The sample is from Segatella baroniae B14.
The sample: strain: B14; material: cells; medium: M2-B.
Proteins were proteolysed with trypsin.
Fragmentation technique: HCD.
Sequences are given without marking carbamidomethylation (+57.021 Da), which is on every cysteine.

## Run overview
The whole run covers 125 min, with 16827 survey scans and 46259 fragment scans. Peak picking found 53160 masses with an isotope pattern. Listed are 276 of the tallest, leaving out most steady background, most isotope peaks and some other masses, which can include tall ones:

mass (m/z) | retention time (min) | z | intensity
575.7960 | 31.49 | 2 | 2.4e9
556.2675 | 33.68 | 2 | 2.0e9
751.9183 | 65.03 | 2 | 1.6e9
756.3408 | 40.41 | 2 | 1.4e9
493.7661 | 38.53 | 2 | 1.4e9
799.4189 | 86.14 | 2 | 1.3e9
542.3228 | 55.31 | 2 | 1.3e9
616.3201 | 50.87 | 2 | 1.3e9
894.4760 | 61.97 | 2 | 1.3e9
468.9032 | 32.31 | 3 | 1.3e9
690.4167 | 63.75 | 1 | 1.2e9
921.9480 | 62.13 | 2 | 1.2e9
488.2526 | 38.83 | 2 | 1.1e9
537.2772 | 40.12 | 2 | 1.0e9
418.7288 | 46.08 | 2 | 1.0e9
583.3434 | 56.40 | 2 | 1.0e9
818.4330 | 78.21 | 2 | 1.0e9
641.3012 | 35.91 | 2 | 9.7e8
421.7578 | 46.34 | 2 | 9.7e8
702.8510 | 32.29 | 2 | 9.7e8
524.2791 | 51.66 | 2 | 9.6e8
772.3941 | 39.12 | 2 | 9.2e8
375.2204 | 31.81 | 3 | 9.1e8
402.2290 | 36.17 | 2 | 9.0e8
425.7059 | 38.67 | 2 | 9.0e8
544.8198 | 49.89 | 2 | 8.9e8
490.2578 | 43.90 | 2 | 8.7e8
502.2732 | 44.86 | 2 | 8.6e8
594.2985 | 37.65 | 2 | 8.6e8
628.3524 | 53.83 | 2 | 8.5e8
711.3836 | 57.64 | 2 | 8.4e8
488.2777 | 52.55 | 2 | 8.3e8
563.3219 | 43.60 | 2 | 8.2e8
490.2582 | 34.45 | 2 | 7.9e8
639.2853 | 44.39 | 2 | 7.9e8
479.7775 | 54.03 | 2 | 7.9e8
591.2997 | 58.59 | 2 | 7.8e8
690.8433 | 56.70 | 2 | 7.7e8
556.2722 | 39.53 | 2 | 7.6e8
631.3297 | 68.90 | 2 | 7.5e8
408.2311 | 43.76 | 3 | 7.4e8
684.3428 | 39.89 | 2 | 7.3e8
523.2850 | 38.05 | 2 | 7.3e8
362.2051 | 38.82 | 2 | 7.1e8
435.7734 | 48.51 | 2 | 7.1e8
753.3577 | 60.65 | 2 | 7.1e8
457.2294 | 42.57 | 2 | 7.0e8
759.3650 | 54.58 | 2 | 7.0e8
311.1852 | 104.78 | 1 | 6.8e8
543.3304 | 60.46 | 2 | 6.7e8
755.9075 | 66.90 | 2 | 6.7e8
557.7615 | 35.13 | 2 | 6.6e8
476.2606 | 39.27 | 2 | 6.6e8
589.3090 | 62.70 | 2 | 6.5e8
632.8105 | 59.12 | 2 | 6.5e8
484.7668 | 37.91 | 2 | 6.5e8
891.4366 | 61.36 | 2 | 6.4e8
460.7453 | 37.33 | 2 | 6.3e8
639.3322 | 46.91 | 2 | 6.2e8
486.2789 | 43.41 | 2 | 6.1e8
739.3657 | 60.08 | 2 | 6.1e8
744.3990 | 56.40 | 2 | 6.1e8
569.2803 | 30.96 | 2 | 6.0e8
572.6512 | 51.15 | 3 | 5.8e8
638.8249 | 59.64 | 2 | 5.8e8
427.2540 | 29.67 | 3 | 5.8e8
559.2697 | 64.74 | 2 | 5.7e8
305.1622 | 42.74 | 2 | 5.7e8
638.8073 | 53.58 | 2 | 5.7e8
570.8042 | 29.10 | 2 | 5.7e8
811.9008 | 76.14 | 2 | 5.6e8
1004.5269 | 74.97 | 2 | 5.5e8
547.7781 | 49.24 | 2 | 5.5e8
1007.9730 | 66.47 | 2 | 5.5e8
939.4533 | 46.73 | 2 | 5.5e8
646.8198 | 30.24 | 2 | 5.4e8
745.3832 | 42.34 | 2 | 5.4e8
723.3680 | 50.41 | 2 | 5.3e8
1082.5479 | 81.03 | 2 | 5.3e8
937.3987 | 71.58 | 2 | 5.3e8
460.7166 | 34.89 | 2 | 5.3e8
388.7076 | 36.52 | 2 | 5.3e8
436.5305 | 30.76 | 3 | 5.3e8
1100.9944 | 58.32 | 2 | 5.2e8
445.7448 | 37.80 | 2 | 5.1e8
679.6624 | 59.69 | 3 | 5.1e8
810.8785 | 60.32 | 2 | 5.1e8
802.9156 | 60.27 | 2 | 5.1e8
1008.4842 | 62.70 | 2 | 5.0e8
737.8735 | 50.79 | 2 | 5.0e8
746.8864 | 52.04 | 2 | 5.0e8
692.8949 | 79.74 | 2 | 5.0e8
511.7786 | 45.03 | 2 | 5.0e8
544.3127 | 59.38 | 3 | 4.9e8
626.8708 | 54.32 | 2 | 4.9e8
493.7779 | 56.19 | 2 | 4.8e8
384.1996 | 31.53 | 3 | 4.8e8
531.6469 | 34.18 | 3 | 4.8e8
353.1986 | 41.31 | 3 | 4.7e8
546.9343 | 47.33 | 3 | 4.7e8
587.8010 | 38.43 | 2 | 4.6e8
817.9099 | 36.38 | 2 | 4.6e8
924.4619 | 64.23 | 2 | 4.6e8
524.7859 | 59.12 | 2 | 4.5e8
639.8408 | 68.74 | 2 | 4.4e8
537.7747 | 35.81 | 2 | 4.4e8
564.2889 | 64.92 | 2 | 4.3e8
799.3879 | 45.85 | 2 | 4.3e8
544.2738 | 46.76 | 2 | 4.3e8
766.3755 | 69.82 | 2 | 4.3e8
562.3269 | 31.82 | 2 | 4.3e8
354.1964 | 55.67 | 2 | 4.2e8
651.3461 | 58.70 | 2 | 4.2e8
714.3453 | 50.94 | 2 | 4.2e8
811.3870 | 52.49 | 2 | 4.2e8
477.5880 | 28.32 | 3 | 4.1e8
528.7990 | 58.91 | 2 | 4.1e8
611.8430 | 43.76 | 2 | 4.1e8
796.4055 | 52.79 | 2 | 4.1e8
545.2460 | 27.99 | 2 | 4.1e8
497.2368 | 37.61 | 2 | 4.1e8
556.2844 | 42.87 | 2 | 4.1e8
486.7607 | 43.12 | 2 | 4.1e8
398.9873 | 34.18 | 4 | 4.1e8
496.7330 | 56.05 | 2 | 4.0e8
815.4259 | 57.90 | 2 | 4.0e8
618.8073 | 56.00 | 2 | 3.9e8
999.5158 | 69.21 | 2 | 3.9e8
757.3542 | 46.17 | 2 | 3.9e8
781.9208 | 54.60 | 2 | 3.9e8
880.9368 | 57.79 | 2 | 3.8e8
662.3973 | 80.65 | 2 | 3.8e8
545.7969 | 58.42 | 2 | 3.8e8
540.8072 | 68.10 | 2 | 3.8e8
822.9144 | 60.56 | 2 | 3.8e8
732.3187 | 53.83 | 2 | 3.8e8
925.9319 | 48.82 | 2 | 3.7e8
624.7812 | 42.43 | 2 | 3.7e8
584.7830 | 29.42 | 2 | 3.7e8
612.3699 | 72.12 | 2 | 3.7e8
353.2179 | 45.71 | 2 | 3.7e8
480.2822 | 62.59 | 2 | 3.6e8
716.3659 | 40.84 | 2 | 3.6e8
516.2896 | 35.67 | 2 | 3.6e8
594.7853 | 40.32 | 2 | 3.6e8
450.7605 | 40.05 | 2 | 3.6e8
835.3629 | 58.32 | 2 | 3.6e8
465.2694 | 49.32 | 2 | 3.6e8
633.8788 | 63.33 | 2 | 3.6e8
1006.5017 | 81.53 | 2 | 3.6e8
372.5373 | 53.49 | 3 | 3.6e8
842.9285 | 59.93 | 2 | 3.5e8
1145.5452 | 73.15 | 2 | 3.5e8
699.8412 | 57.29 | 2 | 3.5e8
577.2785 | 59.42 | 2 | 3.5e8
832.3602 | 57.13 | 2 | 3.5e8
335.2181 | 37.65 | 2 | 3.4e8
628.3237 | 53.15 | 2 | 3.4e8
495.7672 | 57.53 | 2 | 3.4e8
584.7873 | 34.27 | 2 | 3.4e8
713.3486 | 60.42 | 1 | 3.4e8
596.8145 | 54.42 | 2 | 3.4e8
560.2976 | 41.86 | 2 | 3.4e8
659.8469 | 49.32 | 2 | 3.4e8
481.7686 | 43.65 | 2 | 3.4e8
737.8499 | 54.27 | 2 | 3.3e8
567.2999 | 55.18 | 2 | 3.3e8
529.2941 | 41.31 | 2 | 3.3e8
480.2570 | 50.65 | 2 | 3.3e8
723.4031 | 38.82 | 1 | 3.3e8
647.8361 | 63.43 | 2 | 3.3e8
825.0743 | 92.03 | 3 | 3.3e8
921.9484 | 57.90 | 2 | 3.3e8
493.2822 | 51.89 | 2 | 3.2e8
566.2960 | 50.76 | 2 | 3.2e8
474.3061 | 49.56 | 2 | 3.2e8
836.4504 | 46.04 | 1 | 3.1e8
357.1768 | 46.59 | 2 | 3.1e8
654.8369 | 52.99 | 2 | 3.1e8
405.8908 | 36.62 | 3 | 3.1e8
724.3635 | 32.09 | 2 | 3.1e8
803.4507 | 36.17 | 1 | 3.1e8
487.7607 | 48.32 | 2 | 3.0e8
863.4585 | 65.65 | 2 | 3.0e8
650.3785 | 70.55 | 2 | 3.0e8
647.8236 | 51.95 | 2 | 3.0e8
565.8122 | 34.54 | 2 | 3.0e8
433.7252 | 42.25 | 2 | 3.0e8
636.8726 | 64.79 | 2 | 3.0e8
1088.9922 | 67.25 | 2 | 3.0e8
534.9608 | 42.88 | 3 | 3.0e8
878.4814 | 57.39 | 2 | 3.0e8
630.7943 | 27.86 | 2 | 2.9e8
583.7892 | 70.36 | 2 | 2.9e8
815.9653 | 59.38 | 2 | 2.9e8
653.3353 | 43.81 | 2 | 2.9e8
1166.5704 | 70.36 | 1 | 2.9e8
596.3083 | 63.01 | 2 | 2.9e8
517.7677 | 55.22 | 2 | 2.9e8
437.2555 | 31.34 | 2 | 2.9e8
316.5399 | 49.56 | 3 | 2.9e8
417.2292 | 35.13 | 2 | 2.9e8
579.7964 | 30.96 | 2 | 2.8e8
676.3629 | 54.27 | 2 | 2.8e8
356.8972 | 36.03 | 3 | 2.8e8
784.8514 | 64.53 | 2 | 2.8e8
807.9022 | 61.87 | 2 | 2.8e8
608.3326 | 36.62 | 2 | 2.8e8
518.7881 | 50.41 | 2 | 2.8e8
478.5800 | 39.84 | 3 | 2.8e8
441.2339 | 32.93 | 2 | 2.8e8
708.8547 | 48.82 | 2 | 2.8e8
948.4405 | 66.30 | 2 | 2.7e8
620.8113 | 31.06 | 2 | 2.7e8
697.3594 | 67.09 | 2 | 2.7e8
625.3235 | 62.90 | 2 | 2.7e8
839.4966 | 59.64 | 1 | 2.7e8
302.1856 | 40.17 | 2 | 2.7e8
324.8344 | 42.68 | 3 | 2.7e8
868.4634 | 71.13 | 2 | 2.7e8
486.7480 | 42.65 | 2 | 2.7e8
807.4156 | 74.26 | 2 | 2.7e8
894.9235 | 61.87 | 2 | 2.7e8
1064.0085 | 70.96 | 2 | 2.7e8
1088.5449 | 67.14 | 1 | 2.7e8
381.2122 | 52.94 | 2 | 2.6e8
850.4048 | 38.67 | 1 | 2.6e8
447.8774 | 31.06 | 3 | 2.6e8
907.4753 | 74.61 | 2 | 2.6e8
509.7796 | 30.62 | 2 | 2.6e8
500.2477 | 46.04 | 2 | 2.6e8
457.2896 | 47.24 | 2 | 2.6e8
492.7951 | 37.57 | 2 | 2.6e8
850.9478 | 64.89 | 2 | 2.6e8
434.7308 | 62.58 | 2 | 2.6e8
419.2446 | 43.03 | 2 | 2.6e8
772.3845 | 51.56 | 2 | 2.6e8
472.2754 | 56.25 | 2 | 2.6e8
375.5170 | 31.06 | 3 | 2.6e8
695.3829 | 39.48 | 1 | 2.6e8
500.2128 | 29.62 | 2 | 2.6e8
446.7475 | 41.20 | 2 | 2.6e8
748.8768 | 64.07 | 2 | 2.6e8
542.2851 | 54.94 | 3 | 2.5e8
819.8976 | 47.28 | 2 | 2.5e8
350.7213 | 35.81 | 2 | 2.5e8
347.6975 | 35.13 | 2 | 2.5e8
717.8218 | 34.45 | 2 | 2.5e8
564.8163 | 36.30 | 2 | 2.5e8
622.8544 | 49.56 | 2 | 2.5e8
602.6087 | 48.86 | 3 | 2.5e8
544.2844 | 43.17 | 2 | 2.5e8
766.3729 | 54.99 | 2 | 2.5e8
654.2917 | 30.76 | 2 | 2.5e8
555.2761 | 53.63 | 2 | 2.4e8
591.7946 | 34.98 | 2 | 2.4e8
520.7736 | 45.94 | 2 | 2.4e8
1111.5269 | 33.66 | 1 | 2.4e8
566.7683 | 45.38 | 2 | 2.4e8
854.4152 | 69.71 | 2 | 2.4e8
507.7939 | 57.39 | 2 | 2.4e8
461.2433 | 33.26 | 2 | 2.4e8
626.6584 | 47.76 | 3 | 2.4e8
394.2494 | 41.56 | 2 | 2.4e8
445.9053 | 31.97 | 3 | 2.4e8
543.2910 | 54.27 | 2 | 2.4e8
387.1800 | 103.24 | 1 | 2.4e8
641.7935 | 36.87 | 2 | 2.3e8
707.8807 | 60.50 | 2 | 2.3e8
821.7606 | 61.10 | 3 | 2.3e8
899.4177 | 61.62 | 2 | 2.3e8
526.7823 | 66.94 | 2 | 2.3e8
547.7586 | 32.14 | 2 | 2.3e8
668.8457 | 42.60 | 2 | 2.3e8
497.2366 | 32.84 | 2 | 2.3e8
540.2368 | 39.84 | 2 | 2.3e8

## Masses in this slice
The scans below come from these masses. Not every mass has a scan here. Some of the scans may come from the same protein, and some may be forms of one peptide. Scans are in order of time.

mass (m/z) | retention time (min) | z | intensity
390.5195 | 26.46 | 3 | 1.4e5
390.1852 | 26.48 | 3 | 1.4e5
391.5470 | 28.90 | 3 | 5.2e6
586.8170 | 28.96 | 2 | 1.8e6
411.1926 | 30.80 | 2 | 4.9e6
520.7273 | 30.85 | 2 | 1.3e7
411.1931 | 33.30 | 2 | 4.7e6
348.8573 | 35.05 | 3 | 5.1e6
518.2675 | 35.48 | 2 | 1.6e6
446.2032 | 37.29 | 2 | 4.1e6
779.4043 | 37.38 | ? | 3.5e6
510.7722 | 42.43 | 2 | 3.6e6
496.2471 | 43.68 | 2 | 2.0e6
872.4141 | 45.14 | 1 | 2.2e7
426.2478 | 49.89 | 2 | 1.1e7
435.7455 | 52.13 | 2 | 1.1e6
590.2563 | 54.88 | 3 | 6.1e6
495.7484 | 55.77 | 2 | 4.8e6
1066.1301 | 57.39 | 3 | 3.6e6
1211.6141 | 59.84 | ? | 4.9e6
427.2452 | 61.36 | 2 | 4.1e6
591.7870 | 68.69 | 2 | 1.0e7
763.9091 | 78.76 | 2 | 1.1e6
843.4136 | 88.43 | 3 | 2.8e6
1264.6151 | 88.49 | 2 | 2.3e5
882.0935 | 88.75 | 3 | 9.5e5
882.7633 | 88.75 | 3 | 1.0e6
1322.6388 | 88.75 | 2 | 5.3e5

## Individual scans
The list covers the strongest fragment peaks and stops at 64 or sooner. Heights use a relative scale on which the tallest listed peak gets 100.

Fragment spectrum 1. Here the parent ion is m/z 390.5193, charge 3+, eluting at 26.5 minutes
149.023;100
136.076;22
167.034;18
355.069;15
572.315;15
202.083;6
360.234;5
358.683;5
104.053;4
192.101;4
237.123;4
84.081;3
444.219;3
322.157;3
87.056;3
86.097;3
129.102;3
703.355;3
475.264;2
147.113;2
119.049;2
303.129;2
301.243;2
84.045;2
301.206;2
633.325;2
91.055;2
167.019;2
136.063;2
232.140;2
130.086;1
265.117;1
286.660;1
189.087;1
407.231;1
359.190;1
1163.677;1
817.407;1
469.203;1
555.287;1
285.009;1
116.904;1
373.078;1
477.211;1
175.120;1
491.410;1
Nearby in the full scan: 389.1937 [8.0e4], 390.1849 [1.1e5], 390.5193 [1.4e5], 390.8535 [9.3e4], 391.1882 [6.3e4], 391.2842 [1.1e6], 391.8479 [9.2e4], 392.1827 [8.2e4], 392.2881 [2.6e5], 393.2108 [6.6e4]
Candidates:
* YTSNMPDGRK isolated at M+1 [0.99]
What each peak is: 147.113 [y(1)+ +K]; 360.234 [y(3)+ +GR]; 475.264 [y(4)+ +D]; 572.315 [y(5)+ +P]; 286.660 [y(5)++]; 703.355 [y(6)+ +M]; 817.407 [y(7)+ +N]; 265.117 [b(2)+ +YT]; 129.102 [y(1)-H2O+]; 130.086 [y(1)-NH3+]; 555.287 [y(5)-NH3+]; 237.123 [a(2)+]; 303.129 [int. TSN]; 84.081 [immonium K-NH3]; 87.056 [immonium N]; 104.053 [immonium M]; 136.076 [immonium Y]

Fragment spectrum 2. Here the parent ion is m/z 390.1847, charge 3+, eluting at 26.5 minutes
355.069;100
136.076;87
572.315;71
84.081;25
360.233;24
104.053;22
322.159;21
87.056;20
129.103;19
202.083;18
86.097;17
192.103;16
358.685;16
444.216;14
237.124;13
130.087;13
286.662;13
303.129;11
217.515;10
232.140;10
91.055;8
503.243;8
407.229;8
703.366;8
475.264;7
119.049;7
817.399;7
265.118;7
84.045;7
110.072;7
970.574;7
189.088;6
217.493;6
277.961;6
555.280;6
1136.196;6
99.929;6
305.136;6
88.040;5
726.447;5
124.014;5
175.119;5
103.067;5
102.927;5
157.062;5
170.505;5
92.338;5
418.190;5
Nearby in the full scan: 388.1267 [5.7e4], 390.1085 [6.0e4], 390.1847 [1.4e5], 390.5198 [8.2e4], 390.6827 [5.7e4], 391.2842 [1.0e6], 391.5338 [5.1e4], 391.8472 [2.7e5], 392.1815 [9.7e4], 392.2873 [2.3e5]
Candidates:
* YTSNMPDGRK [0.99]
What each peak is: 360.233 [y(3)+ +GRK]; 475.264 [y(4)+ +D]; 572.315 [y(5)+ +P]; 286.662 [y(5)++]; 817.399 [y(7)+ +NM]; 503.243 [y(9)++ +TS]; 265.118 [b(2)+ +YT]; 129.103 [y(1)-H2O+]; 130.087 [y(1)-NH3+]; 237.124 [a(2)+]; 303.129 [int. TSN]; 84.081 [immonium K-NH3]; 87.056 [immonium N]; 88.040 [immonium D]; 104.053 [immonium M]; 136.076 [immonium Y]

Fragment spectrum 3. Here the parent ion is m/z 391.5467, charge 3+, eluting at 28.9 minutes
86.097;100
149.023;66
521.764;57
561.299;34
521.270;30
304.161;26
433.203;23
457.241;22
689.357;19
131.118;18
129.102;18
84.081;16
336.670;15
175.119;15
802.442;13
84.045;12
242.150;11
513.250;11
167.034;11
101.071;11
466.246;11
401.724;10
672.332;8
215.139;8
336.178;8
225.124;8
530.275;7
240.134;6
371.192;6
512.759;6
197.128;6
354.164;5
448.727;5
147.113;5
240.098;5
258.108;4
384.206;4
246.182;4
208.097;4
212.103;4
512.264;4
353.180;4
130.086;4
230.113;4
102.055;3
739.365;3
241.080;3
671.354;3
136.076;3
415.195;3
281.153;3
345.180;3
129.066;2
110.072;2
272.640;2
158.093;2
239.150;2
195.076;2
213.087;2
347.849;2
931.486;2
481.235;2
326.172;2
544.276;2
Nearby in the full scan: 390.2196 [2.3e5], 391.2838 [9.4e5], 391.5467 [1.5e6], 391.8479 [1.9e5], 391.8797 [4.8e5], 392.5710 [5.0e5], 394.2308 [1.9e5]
Candidates:
* LQELQKEER [0.99]
What each peak is: 175.119 [y(1)+ +R]; 304.161 [y(2)+ +E]; 433.203 [y(3)+ +E]; 561.299 [y(4)+ +K]; 281.153 [y(4)++]; 689.357 [y(5)+ +Q]; 345.180 [y(5)++]; 802.442 [y(6)+ +L]; 401.724 [y(6)++]; 931.486 [y(7)+ +E]; 466.246 [y(7)++]; 530.275 [y(8)++ +Q]; 242.150 [b(2)+ +LQ]; 371.192 [b(3)+ +E]; 158.093 [y(1)-NH3+]; 415.195 [y(3)-H2O+]; 544.276 [y(4)-NH3+]; 272.640 [y(4)-NH3++]; 671.354 [y(5)-H2O+]; 672.332 [y(5)-NH3+]; 336.178 [y(5)-H2O++]; 336.670 [y(5)-NH3++]; 457.241 [y(7)-H2O++]; 521.270 [y(8)-H2O++]; 521.764 [y(8)-NH3++]; 225.124 [b(2)-NH3+]; 353.180 [b(3)-H2O+]; 354.164 [b(3)-NH3+]; 230.113 [int. QE-CO]; 240.098 [int. QE-H2O]; 258.108 [int. QE]; 84.045 [immonium E-H2O]; 84.081 [immonium K-NH3]; 86.097 [immonium L/I]; 101.071 [immonium Q]; 102.055 [immonium E]

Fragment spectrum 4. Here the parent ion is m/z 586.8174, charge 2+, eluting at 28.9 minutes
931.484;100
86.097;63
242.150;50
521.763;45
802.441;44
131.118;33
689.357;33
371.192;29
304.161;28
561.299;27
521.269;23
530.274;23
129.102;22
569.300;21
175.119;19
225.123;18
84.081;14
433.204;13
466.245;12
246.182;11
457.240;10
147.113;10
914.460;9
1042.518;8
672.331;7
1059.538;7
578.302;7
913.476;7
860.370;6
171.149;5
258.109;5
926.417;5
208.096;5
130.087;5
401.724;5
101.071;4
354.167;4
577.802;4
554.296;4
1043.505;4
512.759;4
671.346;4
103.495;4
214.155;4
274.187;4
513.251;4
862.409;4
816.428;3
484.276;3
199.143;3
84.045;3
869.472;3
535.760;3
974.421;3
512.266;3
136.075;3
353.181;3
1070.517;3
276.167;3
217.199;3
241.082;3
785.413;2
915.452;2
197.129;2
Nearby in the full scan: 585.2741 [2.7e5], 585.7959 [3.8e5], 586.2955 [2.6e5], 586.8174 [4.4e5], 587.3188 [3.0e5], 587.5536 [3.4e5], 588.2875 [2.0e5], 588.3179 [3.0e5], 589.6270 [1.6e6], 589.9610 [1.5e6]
Same neutral mass as scan 3, at another charge and at about the same time. The peaks in common include that scan's y(3)+, y(4)+, y(5)+, y(6)+, y(6)++, y(7)+, y(7)++ and y(8)++.
Candidates:
* LQELQKEER [0.99]
What each peak is: 175.119 [y(1)+ +R]; 304.161 [y(2)+ +E]; 433.204 [y(3)+ +E]; 561.299 [y(4)+ +K]; 689.357 [y(5)+ +Q]; 802.441 [y(6)+ +L]; 401.724 [y(6)++]; 931.484 [y(7)+ +E]; 466.245 [y(7)++]; 1059.538 [y(8)+ +Q]; 530.274 [y(8)++]; 242.150 [b(2)+ +LQ]; 371.192 [b(3)+ +E]; 484.276 [b(4)+ +L]; 869.472 [b(7)+ +QKE]; 671.346 [y(5)-H2O+]; 672.331 [y(5)-NH3+]; 785.413 [y(6)-NH3+]; 913.476 [y(7)-H2O+]; 914.460 [y(7)-NH3+]; 457.240 [y(7)-H2O++]; 1042.518 [y(8)-NH3+]; 521.269 [y(8)-H2O++]; 521.763 [y(8)-NH3++]; 225.123 [b(2)-NH3+]; 353.181 [b(3)-H2O+]; 354.167 [b(3)-NH3+]; 214.155 [a(2)+]; 578.302 [prec-NH3++]; 258.109 [int. QE]; 84.045 [immonium E-H2O]; 84.081 [immonium K-NH3]; 86.097 [immonium L/I]; 101.071 [immonium Q]

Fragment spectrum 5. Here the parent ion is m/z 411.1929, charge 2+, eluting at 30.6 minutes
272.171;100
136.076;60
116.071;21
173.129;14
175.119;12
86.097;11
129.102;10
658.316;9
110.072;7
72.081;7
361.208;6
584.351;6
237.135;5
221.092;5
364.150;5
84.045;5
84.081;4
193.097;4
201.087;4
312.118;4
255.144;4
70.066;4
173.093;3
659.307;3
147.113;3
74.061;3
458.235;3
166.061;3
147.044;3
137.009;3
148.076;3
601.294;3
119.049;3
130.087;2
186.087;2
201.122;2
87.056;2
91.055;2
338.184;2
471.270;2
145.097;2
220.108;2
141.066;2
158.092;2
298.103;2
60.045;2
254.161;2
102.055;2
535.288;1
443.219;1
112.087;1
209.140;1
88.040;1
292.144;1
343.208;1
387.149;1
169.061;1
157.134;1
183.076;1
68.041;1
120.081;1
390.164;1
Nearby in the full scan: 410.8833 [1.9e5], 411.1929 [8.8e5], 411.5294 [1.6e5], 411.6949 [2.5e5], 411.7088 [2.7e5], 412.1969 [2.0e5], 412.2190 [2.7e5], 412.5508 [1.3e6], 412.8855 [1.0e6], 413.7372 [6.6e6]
Candidates:
* TEGDFPR [0.60]
What each peak is: 175.119 [y(1)+ +R]; 272.171 [y(2)+ +P]; 158.092 [y(1)-NH3+]; 254.161 [y(2)-H2O+]; 255.144 [y(2)-NH3+]; 74.061 [a(1)+]; 70.066 [immonium P]; 84.045 [immonium E-H2O]; 88.040 [immonium D]; 102.055 [immonium E]; 112.087 [immonium R-NH3]; 120.081 [immonium F]

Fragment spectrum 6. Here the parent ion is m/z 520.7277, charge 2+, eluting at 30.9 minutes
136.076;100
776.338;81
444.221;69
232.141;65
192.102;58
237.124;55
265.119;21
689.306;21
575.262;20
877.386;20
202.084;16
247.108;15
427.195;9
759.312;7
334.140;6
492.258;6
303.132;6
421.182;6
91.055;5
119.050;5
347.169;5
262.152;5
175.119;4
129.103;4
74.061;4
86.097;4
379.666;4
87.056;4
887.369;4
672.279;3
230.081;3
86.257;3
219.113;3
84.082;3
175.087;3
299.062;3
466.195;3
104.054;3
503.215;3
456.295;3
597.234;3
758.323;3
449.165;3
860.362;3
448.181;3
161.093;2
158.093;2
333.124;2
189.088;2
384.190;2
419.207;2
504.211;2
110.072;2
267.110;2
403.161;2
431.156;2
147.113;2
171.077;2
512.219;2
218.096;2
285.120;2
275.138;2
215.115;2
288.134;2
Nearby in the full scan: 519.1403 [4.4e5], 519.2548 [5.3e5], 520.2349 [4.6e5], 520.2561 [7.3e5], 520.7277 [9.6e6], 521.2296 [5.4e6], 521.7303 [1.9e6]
Relative to scan 2, the neutral mass is about 128.09 Da lighter. Recurring here: scan 2's b(2)+. Shifted by that mass: scan 2's y(3)+ to 232.141 (y(2)+ here), y(4)+ to 347.169 (y(3)+ here), y(5)+ to 444.221 (y(4)+ here), y(7)+ to 689.306 (y(6)+ here).
Candidates:
* YTSNMPDGR [0.99]
What each peak is: 175.119 [y(1)+ +R]; 232.141 [y(2)+ +G]; 347.169 [y(3)+ +D]; 444.221 [y(4)+ +P]; 575.262 [y(5)+ +M]; 288.134 [y(5)++]; 689.306 [y(6)+ +N]; 776.338 [y(7)+ +S]; 877.386 [y(8)+ +T]; 265.119 [b(2)+ +YT]; 466.195 [b(4)+ +SN]; 597.234 [b(5)+ +M]; 158.093 [y(1)-NH3+]; 215.115 [y(2)-NH3+]; 427.195 [y(4)-NH3+]; 672.279 [y(6)-NH3+]; 758.323 [y(7)-H2O+]; 759.312 [y(7)-NH3+]; 379.666 [y(7)-H2O++]; 860.362 [y(8)-NH3+]; 247.108 [b(2)-H2O+]; 334.140 [b(3)-H2O+]; 448.181 [b(4)-H2O+]; 449.165 [b(4)-NH3+]; 237.124 [a(2)+]; 512.219 [prec-NH3++]; 161.093 [int. TS-CO]; 171.077 [int. TS-H2O]; 189.088 [int. TS]; 202.084 [int. SN]; 285.120 [int. TSN-H2O]; 303.132 [int. TSN]; 333.124 [int. SNM]; 74.061 [immonium T]; 87.056 [immonium N]; 104.054 [immonium M]; 136.076 [immonium Y]

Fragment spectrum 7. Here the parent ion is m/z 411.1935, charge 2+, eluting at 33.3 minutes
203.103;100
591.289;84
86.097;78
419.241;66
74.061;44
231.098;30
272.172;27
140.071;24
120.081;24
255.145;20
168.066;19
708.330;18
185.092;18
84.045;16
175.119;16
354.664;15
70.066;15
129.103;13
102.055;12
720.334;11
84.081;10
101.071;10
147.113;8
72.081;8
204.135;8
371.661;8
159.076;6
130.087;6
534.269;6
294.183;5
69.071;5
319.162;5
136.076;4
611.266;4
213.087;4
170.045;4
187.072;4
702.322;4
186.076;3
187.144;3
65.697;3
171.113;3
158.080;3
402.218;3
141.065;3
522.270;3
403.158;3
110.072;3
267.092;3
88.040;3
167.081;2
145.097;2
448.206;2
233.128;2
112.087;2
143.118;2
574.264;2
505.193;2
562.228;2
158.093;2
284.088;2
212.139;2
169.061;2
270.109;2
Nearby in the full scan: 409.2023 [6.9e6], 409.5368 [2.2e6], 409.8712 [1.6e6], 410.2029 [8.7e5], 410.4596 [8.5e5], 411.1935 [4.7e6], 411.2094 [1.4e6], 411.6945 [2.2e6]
Candidates:
* TEGDFPR [0.99]
What each peak is: 175.119 [y(1)+ +R]; 272.172 [y(2)+ +P]; 419.241 [y(3)+ +F]; 534.269 [y(4)+ +D]; 591.289 [y(5)+ +G]; 720.334 [y(6)+ +E]; 231.098 [b(2)+ +TE]; 158.093 [y(1)-NH3+]; 255.145 [y(2)-NH3+]; 402.218 [y(3)-NH3+]; 574.264 [y(5)-NH3+]; 702.322 [y(6)-H2O+]; 213.087 [b(2)-H2O+]; 270.109 [b(3)-H2O+]; 74.061 [a(1)+]; 203.103 [a(2)+]; 159.076 [int. EG-CO]; 169.061 [int. EG-H2O]; 187.072 [int. EG]; 70.066 [immonium P]; 84.045 [immonium E-H2O]; 88.040 [immonium D]; 102.055 [immonium E]; 112.087 [immonium R-NH3]; 120.081 [immonium F]

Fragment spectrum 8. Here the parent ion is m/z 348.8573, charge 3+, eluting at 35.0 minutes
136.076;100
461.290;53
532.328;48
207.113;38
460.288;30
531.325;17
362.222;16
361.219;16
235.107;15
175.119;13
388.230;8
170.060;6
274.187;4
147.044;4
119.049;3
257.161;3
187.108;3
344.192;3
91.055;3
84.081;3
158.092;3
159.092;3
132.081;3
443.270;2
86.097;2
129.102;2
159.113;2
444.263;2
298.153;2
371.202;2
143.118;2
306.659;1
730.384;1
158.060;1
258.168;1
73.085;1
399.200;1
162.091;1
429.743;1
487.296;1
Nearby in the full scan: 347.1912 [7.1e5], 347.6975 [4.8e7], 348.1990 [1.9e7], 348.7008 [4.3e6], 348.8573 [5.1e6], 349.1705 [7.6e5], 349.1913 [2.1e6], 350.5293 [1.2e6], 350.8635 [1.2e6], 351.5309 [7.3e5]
Candidates:
* WKNEVNVR [0.90]
What each peak is: 175.119 [y(1)+ +R]; 274.187 [y(2)+ +V]; 388.230 [y(3)+ +N]; 487.296 [y(4)+ +V]; 730.384 [y(6)+ +NE]; 429.743 [y(7)++ +K]; 158.092 [b(2)++ +WK]; 257.161 [y(2)-NH3+]; 371.202 [y(3)-NH3+]; 298.153 [b(2)-NH3+]; 84.081 [immonium K-NH3]; 159.092 [immonium W]

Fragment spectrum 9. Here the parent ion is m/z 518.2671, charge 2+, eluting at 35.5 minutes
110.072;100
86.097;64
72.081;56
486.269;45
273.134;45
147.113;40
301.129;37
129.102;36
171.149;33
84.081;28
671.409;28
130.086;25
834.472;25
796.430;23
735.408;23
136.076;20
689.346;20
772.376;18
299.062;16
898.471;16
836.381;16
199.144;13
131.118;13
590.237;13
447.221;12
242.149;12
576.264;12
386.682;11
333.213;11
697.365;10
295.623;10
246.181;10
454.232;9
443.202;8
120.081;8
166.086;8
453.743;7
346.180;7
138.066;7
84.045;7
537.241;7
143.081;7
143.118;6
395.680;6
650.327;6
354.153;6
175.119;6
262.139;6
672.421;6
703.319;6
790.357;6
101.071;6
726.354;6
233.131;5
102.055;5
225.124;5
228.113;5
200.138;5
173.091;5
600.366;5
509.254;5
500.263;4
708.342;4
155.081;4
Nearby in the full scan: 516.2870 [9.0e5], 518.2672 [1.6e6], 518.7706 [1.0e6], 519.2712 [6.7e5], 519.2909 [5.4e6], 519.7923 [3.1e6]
Candidates:
* HYAAM[Oxidation]ISVK [0.99]
What each peak is: 147.113 [y(1)+ +K]; 246.181 [y(2)+ +V]; 333.213 [y(3)+ +S]; 735.408 [y(7)+]; 898.471 [y(8)+ +Y]; 301.129 [b(2)+ +HY]; 443.202 [b(4)+ +AA]; 590.237 [b(5)+ +M[Oxidation]]; 295.623 [b(5)++]; 703.319 [b(6)+ +I]; 790.357 [b(7)+ +S]; 395.680 [b(7)++]; 129.102 [y(1)-H2O+]; 130.086 [y(1)-NH3+]; 671.409 [y(7)-CH4SO+]; 834.472 [y(8)-CH4SO+]; 354.153 [b(3)-H2O+]; 726.354 [b(7)-CH4SO+]; 273.134 [a(2)+]; 486.269 [prec-CH4SO++]; 143.081 [int. AA]; 72.081 [immonium V]; 84.081 [immonium K-NH3]; 86.097 [immonium L/I]; 110.072 [immonium H]; 136.076 [immonium Y]

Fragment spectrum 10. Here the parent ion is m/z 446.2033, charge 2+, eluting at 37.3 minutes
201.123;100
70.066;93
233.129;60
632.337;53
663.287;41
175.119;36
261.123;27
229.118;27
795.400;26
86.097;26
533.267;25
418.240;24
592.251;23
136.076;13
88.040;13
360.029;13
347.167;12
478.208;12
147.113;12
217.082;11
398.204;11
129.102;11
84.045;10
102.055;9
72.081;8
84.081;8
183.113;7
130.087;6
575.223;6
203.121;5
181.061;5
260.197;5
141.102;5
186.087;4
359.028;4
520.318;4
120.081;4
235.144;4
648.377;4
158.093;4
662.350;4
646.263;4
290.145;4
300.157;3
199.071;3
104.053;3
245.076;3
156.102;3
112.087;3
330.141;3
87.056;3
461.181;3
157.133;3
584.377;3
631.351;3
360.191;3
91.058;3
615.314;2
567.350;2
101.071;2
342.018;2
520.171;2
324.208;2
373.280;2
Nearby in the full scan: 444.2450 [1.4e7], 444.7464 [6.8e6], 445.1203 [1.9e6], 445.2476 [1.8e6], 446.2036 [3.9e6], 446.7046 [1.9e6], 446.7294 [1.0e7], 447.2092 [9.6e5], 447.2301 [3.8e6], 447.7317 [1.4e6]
Candidates:
* DLANMGDR [0.99]
What each peak is: 175.119 [y(1)+ +R]; 290.145 [y(2)+ +D]; 347.167 [y(3)+ +G]; 478.208 [y(4)+ +M]; 592.251 [y(5)+ +N]; 663.287 [y(6)+ +A]; 229.118 [b(2)+ +DL]; 300.157 [b(3)+ +A]; 158.093 [y(1)-NH3+]; 330.141 [y(3)-NH3+]; 461.181 [y(4)-NH3+]; 575.223 [y(5)-NH3+]; 646.263 [y(6)-NH3+]; 88.040 [a(1)+]; 201.123 [a(2)+]; 86.097 [immonium L/I]; 87.056 [immonium N]; 104.053 [immonium M]; 112.087 [immonium R-NH3]
Likely co-fragmented peptide: DEQM[Oxidation]ILK/2 at m/z 446.72, with 147.113 [y(1)+]; 245.076 [b(2)+]; 260.197 [y(2)+]; 373.280 [y(3)+]; 520.171 [b(4)+]; 520.318 [y(4)+]; 648.377 [y(5)+]

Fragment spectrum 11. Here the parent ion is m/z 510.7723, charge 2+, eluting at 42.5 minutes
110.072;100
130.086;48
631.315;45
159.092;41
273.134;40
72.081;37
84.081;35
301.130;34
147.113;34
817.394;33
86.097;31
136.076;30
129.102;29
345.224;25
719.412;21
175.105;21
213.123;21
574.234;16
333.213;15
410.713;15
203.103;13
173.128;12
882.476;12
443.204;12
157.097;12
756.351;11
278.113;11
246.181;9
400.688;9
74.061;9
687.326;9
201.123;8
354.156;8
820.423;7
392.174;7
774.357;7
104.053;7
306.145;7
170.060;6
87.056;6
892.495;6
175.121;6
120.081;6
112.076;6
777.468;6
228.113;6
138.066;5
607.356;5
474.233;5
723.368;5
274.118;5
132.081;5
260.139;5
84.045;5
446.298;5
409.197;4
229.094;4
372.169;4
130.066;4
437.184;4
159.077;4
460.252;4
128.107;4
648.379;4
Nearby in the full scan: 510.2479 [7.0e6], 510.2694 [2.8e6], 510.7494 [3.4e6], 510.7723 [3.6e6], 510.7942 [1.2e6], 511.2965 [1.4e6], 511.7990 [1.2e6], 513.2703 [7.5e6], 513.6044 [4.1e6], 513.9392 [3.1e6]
Candidates:
* HYAAMISVK isolated at M+1 [0.99]
What each peak is: 147.113 [y(1)+ +K]; 246.181 [y(2)+ +V]; 333.213 [y(3)+ +S]; 446.298 [y(4)+ +I]; 648.379 [y(6)+ +AM]; 719.412 [y(7)+ +A]; 882.476 [y(8)+ +Y]; 301.130 [b(2)+ +HY]; 372.169 [b(3)+ +A]; 443.204 [b(4)+ +A]; 687.326 [b(6)+ +MI]; 774.357 [b(7)+ +S]; 129.102 [y(1)-H2O+]; 130.086 [y(1)-NH3+]; 354.156 [b(3)-H2O+]; 756.351 [b(7)-H2O+]; 273.134 [a(2)+]; 173.128 [int. IS-CO]; 201.123 [int. IS]; 306.145 [int. YAA]; 437.184 [int. YAAM]; 72.081 [immonium V]; 84.081 [immonium K-NH3]; 86.097 [immonium L/I]; 104.053 [immonium M]; 110.072 [immonium H]; 136.076 [immonium Y]

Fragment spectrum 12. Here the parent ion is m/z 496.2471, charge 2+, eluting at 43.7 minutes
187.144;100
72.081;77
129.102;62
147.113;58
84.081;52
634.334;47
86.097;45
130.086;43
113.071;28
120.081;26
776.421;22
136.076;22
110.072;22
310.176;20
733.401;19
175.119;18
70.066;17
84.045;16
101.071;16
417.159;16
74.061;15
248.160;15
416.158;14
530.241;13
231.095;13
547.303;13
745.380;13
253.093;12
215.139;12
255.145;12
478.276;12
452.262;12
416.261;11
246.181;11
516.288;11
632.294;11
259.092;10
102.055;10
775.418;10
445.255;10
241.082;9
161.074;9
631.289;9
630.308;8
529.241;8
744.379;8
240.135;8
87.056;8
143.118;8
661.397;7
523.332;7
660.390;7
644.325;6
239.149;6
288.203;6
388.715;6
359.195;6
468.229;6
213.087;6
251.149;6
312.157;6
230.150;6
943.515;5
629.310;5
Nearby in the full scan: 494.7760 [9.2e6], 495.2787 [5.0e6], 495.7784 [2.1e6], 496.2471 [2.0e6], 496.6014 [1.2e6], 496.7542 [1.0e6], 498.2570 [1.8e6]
Candidates:
* EEVSMQIR [0.99]
What each peak is: 175.119 [y(1)+ +R]; 288.203 [y(2)+ +I]; 416.261 [y(3)+ +Q]; 547.303 [y(4)+ +M]; 634.334 [y(5)+ +S]; 733.401 [y(6)+ +V]; 259.092 [b(2)+ +EE]; 241.082 [b(2)-H2O+]; 102.055 [a(1)+]; 231.095 [a(2)+]; 72.081 [immonium V]; 84.045 [immonium E-H2O]; 86.097 [immonium L/I]; 101.071 [immonium Q]

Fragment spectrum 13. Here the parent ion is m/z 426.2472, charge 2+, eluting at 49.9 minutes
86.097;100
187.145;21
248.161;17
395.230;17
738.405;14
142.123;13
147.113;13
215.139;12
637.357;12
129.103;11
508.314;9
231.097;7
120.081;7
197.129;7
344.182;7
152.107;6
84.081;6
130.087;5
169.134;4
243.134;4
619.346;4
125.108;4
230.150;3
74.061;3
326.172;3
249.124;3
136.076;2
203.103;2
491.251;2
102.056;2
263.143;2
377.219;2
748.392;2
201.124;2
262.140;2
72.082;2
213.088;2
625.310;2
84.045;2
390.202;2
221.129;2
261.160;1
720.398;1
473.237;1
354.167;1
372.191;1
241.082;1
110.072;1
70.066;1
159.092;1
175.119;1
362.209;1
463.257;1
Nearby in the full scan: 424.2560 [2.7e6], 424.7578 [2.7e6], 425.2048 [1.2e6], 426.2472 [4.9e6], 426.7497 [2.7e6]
Candidates:
* LTEIFTK [0.99]
What each peak is: 147.113 [y(1)+ +K]; 248.161 [y(2)+ +T]; 395.230 [y(3)+ +F]; 508.314 [y(4)+ +I]; 637.357 [y(5)+ +E]; 738.405 [y(6)+ +T]; 215.139 [b(2)+ +LT]; 344.182 [b(3)+ +E]; 129.103 [y(1)-H2O+]; 130.087 [y(1)-NH3+]; 230.150 [y(2)-H2O+]; 377.219 [y(3)-H2O+]; 619.346 [y(5)-H2O+]; 720.398 [y(6)-H2O+]; 197.129 [b(2)-H2O+]; 326.172 [b(3)-H2O+]; 187.145 [a(2)+]; 203.103 [int. TE-CO]; 213.088 [int. TE-H2O]; 221.129 [int. FT-CO]; 231.097 [int. TE]; 243.134 [int. EI]; 249.124 [int. FT]; 261.160 [int. IF]; 362.209 [int. IFT]; 372.191 [int. EIF-H2O]; 390.202 [int. EIF]; 491.251 [int. TEIF]; 74.061 [immonium T]; 84.045 [immonium E-H2O]; 84.081 [immonium K-NH3]; 86.097 [immonium L/I]; 102.056 [immonium E]; 120.081 [immonium F]

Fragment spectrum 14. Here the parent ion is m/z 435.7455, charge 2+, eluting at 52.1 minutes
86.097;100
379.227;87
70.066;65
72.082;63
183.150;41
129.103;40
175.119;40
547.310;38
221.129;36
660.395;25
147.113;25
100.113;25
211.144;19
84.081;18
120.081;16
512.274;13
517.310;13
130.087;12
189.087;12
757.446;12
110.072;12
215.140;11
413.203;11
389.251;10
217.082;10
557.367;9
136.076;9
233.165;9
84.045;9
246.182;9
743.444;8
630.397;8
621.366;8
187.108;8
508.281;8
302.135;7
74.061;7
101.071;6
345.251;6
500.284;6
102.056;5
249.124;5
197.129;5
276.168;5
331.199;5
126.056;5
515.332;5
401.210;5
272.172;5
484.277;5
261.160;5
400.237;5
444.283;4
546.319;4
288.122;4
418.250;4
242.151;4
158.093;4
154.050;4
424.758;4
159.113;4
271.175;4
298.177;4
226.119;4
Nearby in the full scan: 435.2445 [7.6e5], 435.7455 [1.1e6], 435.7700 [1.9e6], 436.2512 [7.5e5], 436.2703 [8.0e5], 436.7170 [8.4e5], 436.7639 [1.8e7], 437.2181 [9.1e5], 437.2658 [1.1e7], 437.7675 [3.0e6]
Candidates:
* TFITM[Oxidation]IK isolated at M+1 [0.35]
What each peak is: 147.113 [y(1)+ +K]; 508.281 [y(4)+ +TM[Oxidation]I]; 621.366 [y(5)+ +I]; 249.124 [b(2)+ +TF]; 129.103 [y(1)-H2O+]; 130.087 [y(1)-NH3+]; 444.283 [y(4)-CH4SO+]; 557.367 [y(5)-CH4SO+]; 74.061 [a(1)+]; 221.129 [a(2)+]; 84.081 [immonium K-NH3]; 86.097 [immonium L/I]; 120.081 [immonium F]

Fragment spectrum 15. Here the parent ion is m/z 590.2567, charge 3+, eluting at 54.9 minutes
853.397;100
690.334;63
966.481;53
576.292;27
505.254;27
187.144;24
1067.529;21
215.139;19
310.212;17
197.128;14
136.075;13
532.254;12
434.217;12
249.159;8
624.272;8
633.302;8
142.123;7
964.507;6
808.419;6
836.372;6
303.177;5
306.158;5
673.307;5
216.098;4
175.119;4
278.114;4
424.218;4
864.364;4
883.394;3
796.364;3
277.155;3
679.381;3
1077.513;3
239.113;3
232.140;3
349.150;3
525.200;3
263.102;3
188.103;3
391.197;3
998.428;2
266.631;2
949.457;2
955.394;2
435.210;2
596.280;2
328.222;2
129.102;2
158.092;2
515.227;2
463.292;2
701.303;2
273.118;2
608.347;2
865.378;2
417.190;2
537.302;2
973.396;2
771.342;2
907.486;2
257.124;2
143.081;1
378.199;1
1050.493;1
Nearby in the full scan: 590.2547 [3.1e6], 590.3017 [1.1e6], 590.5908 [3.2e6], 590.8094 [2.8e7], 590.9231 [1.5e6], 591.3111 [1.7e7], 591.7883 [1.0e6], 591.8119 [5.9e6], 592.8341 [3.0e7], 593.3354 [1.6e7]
Candidates:
* THNDGVFDSYTPEMR [0.90]
What each peak is: 175.119 [y(1)+ +R]; 306.158 [y(2)+ +M]; 532.254 [y(4)+ +PE]; 266.631 [y(4)++]; 633.302 [y(5)+ +T]; 796.364 [y(6)+ +Y]; 883.394 [y(7)+ +S]; 998.428 [y(8)+ +D]; 239.113 [b(2)+ +TH]; 525.200 [b(5)+ +NDG]; 263.102 [b(5)++]; 624.272 [b(6)+ +V]; 771.342 [b(7)+ +F]; 973.396 [b(9)+ +DS]; 158.092 [y(1)-NH3+]; 417.190 [y(3)-H2O+]; 515.227 [y(4)-NH3+]; 865.378 [y(7)-H2O+]; 955.394 [b(9)-H2O+]; 596.280 [a(6)+]; 136.075 [immonium Y]
Likely co-fragmented peptide: ITIYNAAMAGR/2 at m/z 590.81, with 215.139 [b(2)+]; 232.140 [y(2)+]; 303.177 [y(3)+]; 328.222 [b(3)+]; 434.217 [y(4)+]; 505.254 [y(5)+]; 576.292 [y(6)+]; 690.334 [y(7)+]; 853.397 [y(8)+]; 966.481 [y(9)+]; 1067.529 [y(10)+]

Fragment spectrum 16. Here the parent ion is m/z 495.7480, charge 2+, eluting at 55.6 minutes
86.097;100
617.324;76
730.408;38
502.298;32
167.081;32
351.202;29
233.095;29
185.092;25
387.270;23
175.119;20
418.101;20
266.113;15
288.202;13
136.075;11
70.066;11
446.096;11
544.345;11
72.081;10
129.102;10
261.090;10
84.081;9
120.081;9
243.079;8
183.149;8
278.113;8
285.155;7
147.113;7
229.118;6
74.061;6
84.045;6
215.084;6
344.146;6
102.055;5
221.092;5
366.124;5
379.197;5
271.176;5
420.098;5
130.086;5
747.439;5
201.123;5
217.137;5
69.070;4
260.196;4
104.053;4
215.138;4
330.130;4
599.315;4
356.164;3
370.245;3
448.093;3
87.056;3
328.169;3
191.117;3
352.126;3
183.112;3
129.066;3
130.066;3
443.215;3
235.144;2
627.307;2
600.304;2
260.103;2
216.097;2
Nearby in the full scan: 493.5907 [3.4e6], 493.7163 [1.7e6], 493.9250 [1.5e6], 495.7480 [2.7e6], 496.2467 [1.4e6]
Candidates:
* EMIDDVIR [0.99]
What each peak is: 175.119 [y(1)+ +R]; 288.202 [y(2)+ +I]; 387.270 [y(3)+ +V]; 502.298 [y(4)+ +D]; 617.324 [y(5)+ +D]; 730.408 [y(6)+ +I]; 261.090 [b(2)+ +EM]; 271.176 [y(2)-NH3+]; 370.245 [y(3)-NH3+]; 599.315 [y(5)-H2O+]; 600.304 [y(5)-NH3+]; 243.079 [b(2)-H2O+]; 356.164 [b(3)-H2O+]; 102.055 [a(1)+]; 233.095 [a(2)+]; 201.123 [int. ID-CO]; 229.118 [int. ID]; 330.130 [int. DDV]; 344.146 [int. IDD]; 443.215 [int. IDDV]; 72.081 [immonium V]; 84.045 [immonium E-H2O]; 86.097 [immonium L/I]; 104.053 [immonium M]

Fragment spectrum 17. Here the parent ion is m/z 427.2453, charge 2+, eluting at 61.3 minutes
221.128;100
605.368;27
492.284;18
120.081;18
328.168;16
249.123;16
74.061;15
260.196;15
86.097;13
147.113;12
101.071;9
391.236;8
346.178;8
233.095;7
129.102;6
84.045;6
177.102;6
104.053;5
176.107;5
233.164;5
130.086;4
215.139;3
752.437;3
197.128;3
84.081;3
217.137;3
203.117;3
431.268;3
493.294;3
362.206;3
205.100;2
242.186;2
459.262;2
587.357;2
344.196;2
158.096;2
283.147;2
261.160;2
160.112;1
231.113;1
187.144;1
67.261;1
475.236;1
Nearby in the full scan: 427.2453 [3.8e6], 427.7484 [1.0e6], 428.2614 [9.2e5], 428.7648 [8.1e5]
Candidates:
* TFITMIK [0.99]
What each peak is: 147.113 [y(1)+ +K]; 260.196 [y(2)+ +I]; 391.236 [y(3)+ +M]; 492.284 [y(4)+ +T]; 605.368 [y(5)+ +I]; 752.437 [y(6)+ +F]; 249.123 [b(2)+ +TF]; 362.206 [b(3)+ +I]; 129.102 [y(1)-H2O+]; 130.086 [y(1)-NH3+]; 242.186 [y(2)-H2O+]; 587.357 [y(5)-H2O+]; 231.113 [b(2)-H2O+]; 344.196 [b(3)-H2O+]; 74.061 [a(1)+]; 221.128 [a(2)+]; 187.144 [int. IT-CO]; 197.128 [int. IT-H2O]; 205.100 [int. TM-CO]; 215.139 [int. IT]; 233.095 [int. TM]; 233.164 [int. FI-CO]; 261.160 [int. FI]; 328.168 [int. ITM-H2O]; 346.178 [int. ITM]; 459.262 [int. ITMI]; 84.081 [immonium K-NH3]; 86.097 [immonium L/I]; 104.053 [immonium M]; 120.081 [immonium F]

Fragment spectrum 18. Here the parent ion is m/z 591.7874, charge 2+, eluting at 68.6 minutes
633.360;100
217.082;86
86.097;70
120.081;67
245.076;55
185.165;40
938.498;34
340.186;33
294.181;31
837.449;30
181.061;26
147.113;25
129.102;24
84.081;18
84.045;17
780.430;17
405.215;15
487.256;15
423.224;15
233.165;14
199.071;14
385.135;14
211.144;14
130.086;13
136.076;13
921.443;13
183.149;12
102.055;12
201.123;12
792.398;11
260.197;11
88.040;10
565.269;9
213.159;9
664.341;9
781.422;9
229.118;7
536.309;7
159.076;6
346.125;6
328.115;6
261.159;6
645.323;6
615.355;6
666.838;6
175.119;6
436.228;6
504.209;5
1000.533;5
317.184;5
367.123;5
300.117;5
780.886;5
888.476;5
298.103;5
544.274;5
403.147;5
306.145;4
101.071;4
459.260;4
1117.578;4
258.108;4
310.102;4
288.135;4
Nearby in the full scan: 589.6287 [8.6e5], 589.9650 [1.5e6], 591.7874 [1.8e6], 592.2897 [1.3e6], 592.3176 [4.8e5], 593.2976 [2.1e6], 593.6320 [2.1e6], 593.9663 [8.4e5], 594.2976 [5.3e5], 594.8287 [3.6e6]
Candidates:
* DETGFPLEFK [0.99]
What each peak is: 147.113 [y(1)+ +K]; 294.181 [y(2)+ +F]; 423.224 [y(3)+ +E]; 536.309 [y(4)+ +L]; 633.360 [y(5)+ +P]; 317.184 [y(5)++]; 780.430 [y(6)+ +F]; 837.449 [y(7)+ +G]; 938.498 [y(8)+ +T]; 245.076 [b(2)+ +DE]; 346.125 [b(3)+ +T]; 403.147 [b(4)+ +G]; 129.102 [y(1)-H2O+]; 130.086 [y(1)-NH3+]; 405.215 [y(3)-H2O+]; 615.355 [y(5)-H2O+]; 328.115 [b(3)-H2O+]; 385.135 [b(4)-H2O+]; 88.040 [a(1)+]; 217.082 [a(2)+]; 159.076 [int. TG]; 183.149 [int. PL-CO]; 211.144 [int. PL]; 288.135 [int. TGF-H2O]; 306.145 [int. TGF]; 340.186 [int. PLE]; 487.256 [int. FPLE]; 84.045 [immonium E-H2O]; 84.081 [immonium K-NH3]; 86.097 [immonium L/I]; 102.055 [immonium E]; 120.081 [immonium F]

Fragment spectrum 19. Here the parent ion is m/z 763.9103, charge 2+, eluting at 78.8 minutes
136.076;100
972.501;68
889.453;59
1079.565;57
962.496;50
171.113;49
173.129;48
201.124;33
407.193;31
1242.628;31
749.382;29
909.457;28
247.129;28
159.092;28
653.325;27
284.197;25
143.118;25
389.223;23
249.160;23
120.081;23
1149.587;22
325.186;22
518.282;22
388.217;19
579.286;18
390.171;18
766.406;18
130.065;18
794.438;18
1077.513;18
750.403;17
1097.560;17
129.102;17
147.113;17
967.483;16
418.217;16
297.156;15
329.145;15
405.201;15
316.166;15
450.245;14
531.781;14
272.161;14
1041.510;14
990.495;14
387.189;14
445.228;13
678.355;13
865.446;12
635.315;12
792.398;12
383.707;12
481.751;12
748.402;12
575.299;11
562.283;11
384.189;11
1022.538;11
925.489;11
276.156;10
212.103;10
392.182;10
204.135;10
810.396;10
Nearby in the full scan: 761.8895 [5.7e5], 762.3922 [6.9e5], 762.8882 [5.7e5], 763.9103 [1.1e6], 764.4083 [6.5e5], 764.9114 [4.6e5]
Candidates:
* VALYGIDYLIEEK isolated at M+1 [0.99]
What each peak is: 147.113 [y(1)+ +K]; 276.156 [y(2)+ +E]; 405.201 [y(3)+ +E]; 518.282 [y(4)+ +I]; 794.438 [y(6)+ +YL]; 909.457 [y(7)+ +D]; 1022.538 [y(8)+ +I]; 1079.565 [y(9)+ +G]; 1242.628 [y(10)+ +Y]; 678.355 [y(11)++ +L]; 171.113 [b(2)+ +VA]; 284.197 [b(3)+ +L]; 129.102 [y(1)-H2O+]; 387.189 [y(3)-H2O+]; 143.118 [a(2)+]; 392.182 [int. IDY]; 136.076 [immonium Y]

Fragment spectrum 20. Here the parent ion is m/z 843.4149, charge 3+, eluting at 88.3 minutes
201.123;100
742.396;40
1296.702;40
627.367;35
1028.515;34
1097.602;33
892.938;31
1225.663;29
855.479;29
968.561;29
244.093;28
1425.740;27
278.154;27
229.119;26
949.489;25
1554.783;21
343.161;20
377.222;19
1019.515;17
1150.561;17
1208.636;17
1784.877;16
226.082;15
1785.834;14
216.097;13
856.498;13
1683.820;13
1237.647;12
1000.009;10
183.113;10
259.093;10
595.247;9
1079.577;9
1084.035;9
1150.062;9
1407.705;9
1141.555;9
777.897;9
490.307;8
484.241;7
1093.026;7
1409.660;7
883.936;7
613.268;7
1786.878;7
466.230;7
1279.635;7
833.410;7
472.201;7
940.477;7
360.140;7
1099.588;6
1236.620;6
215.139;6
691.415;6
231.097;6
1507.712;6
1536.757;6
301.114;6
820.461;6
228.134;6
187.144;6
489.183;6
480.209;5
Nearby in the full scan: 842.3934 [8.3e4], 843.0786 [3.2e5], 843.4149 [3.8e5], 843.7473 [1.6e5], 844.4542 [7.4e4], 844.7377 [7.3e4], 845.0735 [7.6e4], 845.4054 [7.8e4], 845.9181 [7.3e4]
Candidates:
* DLNEGTLTEEEAQELIDHLVMK isolated at M+1 [0.99]
What each peak is: 278.154 [y(2)+ +MK]; 377.222 [y(3)+ +V]; 490.307 [y(4)+ +L]; 627.367 [y(5)+ +H]; 742.396 [y(6)+ +D]; 855.479 [y(7)+ +I]; 968.561 [y(8)+ +L]; 1097.602 [y(9)+ +E]; 1225.663 [y(10)+ +Q]; 1296.702 [y(11)+ +A]; 1425.740 [y(12)+ +E]; 1554.783 [y(13)+ +E]; 777.897 [y(13)++]; 1683.820 [y(14)+ +E]; 1784.877 [y(15)+ +T]; 892.938 [y(15)++]; 949.489 [y(16)++ +L]; 1000.009 [y(17)++ +T]; 1028.515 [y(18)++ +G]; 1150.062 [y(20)++ +NE]; 229.119 [b(2)+ +DL]; 343.161 [b(3)+ +N]; 472.201 [b(4)+ +E]; 1785.834 [b(16)+]; 1208.636 [y(10)-NH3+]; 833.410 [y(14)-H2O++]; 883.936 [y(15)-H2O++]; 940.477 [y(16)-H2O++]; 1019.515 [y(18)-H2O++]; 1084.035 [y(19)-H2O++]; 1141.555 [y(20)-NH3++]; 201.123 [a(2)+]; 187.144 [int. TL-CO]; 215.139 [int. TL]; 216.097 [int. NE-CO]; 226.082 [int. NE-H2O]; 228.134 [int. LN]; 231.097 [int. TE]; 244.093 [int. NE]; 259.093 [int. EE]; 301.114 [int. NEG]; 360.140 [int. TEE]; 489.183 [int. TEEE]; 1150.561 [y(20)++ 13C]

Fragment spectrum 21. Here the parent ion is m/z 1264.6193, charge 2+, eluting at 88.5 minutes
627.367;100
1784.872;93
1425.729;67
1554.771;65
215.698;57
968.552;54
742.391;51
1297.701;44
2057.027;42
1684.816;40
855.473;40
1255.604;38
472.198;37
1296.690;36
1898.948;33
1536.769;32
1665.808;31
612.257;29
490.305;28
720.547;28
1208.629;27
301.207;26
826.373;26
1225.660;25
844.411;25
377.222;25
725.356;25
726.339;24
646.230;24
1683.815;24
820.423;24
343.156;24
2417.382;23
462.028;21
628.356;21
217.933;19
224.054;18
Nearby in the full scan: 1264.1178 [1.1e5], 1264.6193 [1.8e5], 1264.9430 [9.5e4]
Candidates:
* DLNEGTLTEEEAQELIDHLVMK isolated at M+1 [0.99]
What each peak is: 377.222 [y(3)+ +VMK]; 490.305 [y(4)+ +L]; 627.367 [y(5)+ +H]; 742.391 [y(6)+ +D]; 855.473 [y(7)+ +I]; 968.552 [y(8)+ +L]; 1225.660 [y(10)+ +QE]; 1296.690 [y(11)+ +A]; 1425.729 [y(12)+ +E]; 1554.771 [y(13)+ +E]; 1683.815 [y(14)+ +E]; 1784.872 [y(15)+ +T]; 343.156 [b(3)+ +DLN]; 472.198 [b(4)+ +E]; 844.411 [b(8)+]; 1208.629 [y(10)-NH3+]; 1536.769 [y(13)-H2O+]; 1665.808 [y(14)-H2O+]; 612.257 [b(6)-H2O+]; 725.356 [b(7)-H2O+]; 726.339 [b(7)-NH3+]; 1255.604 [prec-NH3++]; 1297.701 [y(11)+ 13C]; 1684.816 [y(14)+ 13C]

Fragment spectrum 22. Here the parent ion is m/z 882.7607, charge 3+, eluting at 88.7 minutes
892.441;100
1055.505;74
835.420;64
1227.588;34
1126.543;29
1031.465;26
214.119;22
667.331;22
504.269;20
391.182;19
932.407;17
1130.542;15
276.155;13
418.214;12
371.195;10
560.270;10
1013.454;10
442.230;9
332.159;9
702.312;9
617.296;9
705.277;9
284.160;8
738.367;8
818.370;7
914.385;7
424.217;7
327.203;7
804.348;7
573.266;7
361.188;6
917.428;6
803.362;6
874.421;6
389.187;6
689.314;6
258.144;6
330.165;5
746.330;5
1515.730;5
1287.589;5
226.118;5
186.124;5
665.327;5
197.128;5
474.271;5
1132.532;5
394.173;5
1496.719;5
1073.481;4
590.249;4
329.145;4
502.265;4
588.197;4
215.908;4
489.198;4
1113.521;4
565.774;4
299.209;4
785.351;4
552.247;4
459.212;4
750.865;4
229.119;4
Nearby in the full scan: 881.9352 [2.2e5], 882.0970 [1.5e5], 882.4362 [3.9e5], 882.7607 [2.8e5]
Candidates:
* GGVLDMETEVVSSLTAYGPAYIDEK isolated at M+2 [0.99]
What each peak is: 276.155 [y(2)+ +EK]; 391.182 [y(3)+ +D]; 504.269 [y(4)+ +I]; 667.331 [y(5)+ +Y]; 738.367 [y(6)+ +A]; 835.420 [y(7)+ +P]; 418.214 [y(7)++]; 892.441 [y(8)+ +G]; 1055.505 [y(9)+ +Y]; 1126.543 [y(10)+ +A]; 1227.588 [y(11)+ +T]; 214.119 [b(3)+ +GGV]; 327.203 [b(4)+ +L]; 442.230 [b(5)+ +D]; 573.266 [b(6)+ +M]; 702.312 [b(7)+ +E]; 803.362 [b(8)+ +T]; 932.407 [b(9)+ +E]; 1031.465 [b(10)+ +V]; 1130.542 [b(11)+ +V]; 258.144 [y(2)-H2O+]; 1496.719 [y(14)-H2O+]; 424.217 [b(5)-H2O+]; 785.351 [b(8)-H2O+]; 914.385 [b(9)-H2O+]; 1013.454 [b(10)-H2O+]; 186.124 [a(3)+]; 299.209 [a(4)+]; 226.118 [int. GPA]; 229.119 [int. LD]; 330.165 [int. TEV]; 332.159 [int. PAY]; 459.212 [int. ETEV]; 489.198 [int. LDME]; 560.270 [int. PAYID]; 689.314 [int. PAYIDE]

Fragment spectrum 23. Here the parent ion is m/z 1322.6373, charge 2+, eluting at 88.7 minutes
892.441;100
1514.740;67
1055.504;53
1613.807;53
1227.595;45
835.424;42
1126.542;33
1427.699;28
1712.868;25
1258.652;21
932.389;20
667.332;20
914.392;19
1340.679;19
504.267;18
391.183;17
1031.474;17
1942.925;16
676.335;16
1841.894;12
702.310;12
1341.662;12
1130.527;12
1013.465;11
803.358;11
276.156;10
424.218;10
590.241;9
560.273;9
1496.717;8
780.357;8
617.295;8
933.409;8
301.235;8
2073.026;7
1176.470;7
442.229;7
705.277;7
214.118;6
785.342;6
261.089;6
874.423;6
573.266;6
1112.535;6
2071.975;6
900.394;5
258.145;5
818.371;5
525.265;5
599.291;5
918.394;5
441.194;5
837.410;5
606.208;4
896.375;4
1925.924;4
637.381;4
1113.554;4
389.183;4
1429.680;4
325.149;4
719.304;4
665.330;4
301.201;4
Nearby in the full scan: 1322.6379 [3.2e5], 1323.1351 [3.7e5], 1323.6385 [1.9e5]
Candidates:
* GGVLDMETEVVSSLTAYGPAYIDEK [0.99]
What each peak is: 276.156 [y(2)+ +EK]; 391.183 [y(3)+ +D]; 504.267 [y(4)+ +I]; 667.332 [y(5)+ +Y]; 835.424 [y(7)+ +PA]; 892.441 [y(8)+ +G]; 1055.504 [y(9)+ +Y]; 1126.542 [y(10)+ +A]; 1227.595 [y(11)+ +T]; 1340.679 [y(12)+ +L]; 1427.699 [y(13)+ +S]; 1514.740 [y(14)+ +S]; 1613.807 [y(15)+ +V]; 1712.868 [y(16)+ +V]; 1841.894 [y(17)+ +E]; 2071.975 [y(19)+ +ET]; 214.118 [b(3)+ +GGV]; 442.229 [b(5)+ +LD]; 573.266 [b(6)+ +M]; 702.310 [b(7)+ +E]; 803.358 [b(8)+ +T]; 932.389 [b(9)+ +E]; 1031.474 [b(10)+ +V]; 1130.527 [b(11)+ +V]; 258.145 [y(2)-H2O+]; 874.423 [y(8)-H2O+]; 1496.717 [y(14)-H2O+]; 1925.924 [y(18)-NH3+]; 424.218 [b(5)-H2O+]; 785.342 [b(8)-H2O+]; 914.392 [b(9)-H2O+]; 1013.465 [b(10)-H2O+]; 1112.535 [b(11)-H2O+]; 261.089 [int. ME]; 389.183 [int. AYGP]; 560.273 [int. PAYID]

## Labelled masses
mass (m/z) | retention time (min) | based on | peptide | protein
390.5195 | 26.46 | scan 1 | YTSNMPDGRK isolated at M+1 | pflB
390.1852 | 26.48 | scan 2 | YTSNMPDGRK | pflB
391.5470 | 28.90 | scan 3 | LQELQKEER | pflB
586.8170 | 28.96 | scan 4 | LQELQKEER | pflB
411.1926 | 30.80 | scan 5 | TEGDFPR (uncertain) | pflB, if the peptide is right
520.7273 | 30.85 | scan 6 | YTSNMPDGR | pflB
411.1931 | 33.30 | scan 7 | TEGDFPR | pflB
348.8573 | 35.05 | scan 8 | WKNEVNVR | pflB
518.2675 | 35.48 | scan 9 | HYAAM[Oxidation]ISVK | pflB
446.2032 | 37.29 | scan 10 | DLANMGDR | pflB
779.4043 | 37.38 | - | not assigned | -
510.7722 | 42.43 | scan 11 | HYAAMISVK isolated at M+1 | pflB
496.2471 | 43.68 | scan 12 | EEVSMQIR | pflB
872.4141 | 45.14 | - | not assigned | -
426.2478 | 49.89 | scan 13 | LTEIFTK | pflB
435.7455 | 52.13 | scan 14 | TFITM[Oxidation]IK isolated at M+1 (only a guess) | pflB, if the peptide is right
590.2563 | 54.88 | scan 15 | THNDGVFDSYTPEMR | pflB
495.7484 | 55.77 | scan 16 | EMIDDVIR | pflB
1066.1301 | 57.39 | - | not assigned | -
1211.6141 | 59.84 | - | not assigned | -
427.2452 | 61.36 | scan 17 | TFITMIK | pflB
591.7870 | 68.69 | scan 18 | DETGFPLEFK | pflB
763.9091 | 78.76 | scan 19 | VALYGIDYLIEEK isolated at M+1 | pflB
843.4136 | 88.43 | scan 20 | DLNEGTLTEEEAQELIDHLVMK isolated at M+1 | pflB
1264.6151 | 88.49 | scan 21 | DLNEGTLTEEEAQELIDHLVMK isolated at M+1 | pflB
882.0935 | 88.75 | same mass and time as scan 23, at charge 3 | GGVLDMETEVVSSLTAYGPAYIDEK | pflB
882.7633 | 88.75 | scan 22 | GGVLDMETEVVSSLTAYGPAYIDEK isolated at M+2 | pflB
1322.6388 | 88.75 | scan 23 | GGVLDMETEVVSSLTAYGPAYIDEK | pflB

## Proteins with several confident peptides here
- Scans 1, 2, 3, 4, 6, 7, 8, 9, 10, 11, 12, 13, 15, 16, 17, 18, 19, 20, 21, 22 and 23: 16 peptides of Formate acetyltransferase (pflB, D8E078, Segatella baroniae). These scans cover residues 15-22, 53-61, 64-88, 132-138, 142-156, 183-195, 198-213, 216-223, 285-306, 380-388, 543-559, 577-583 and 609-618 of its 750 residues. Scans 5 and 14 may belong here too.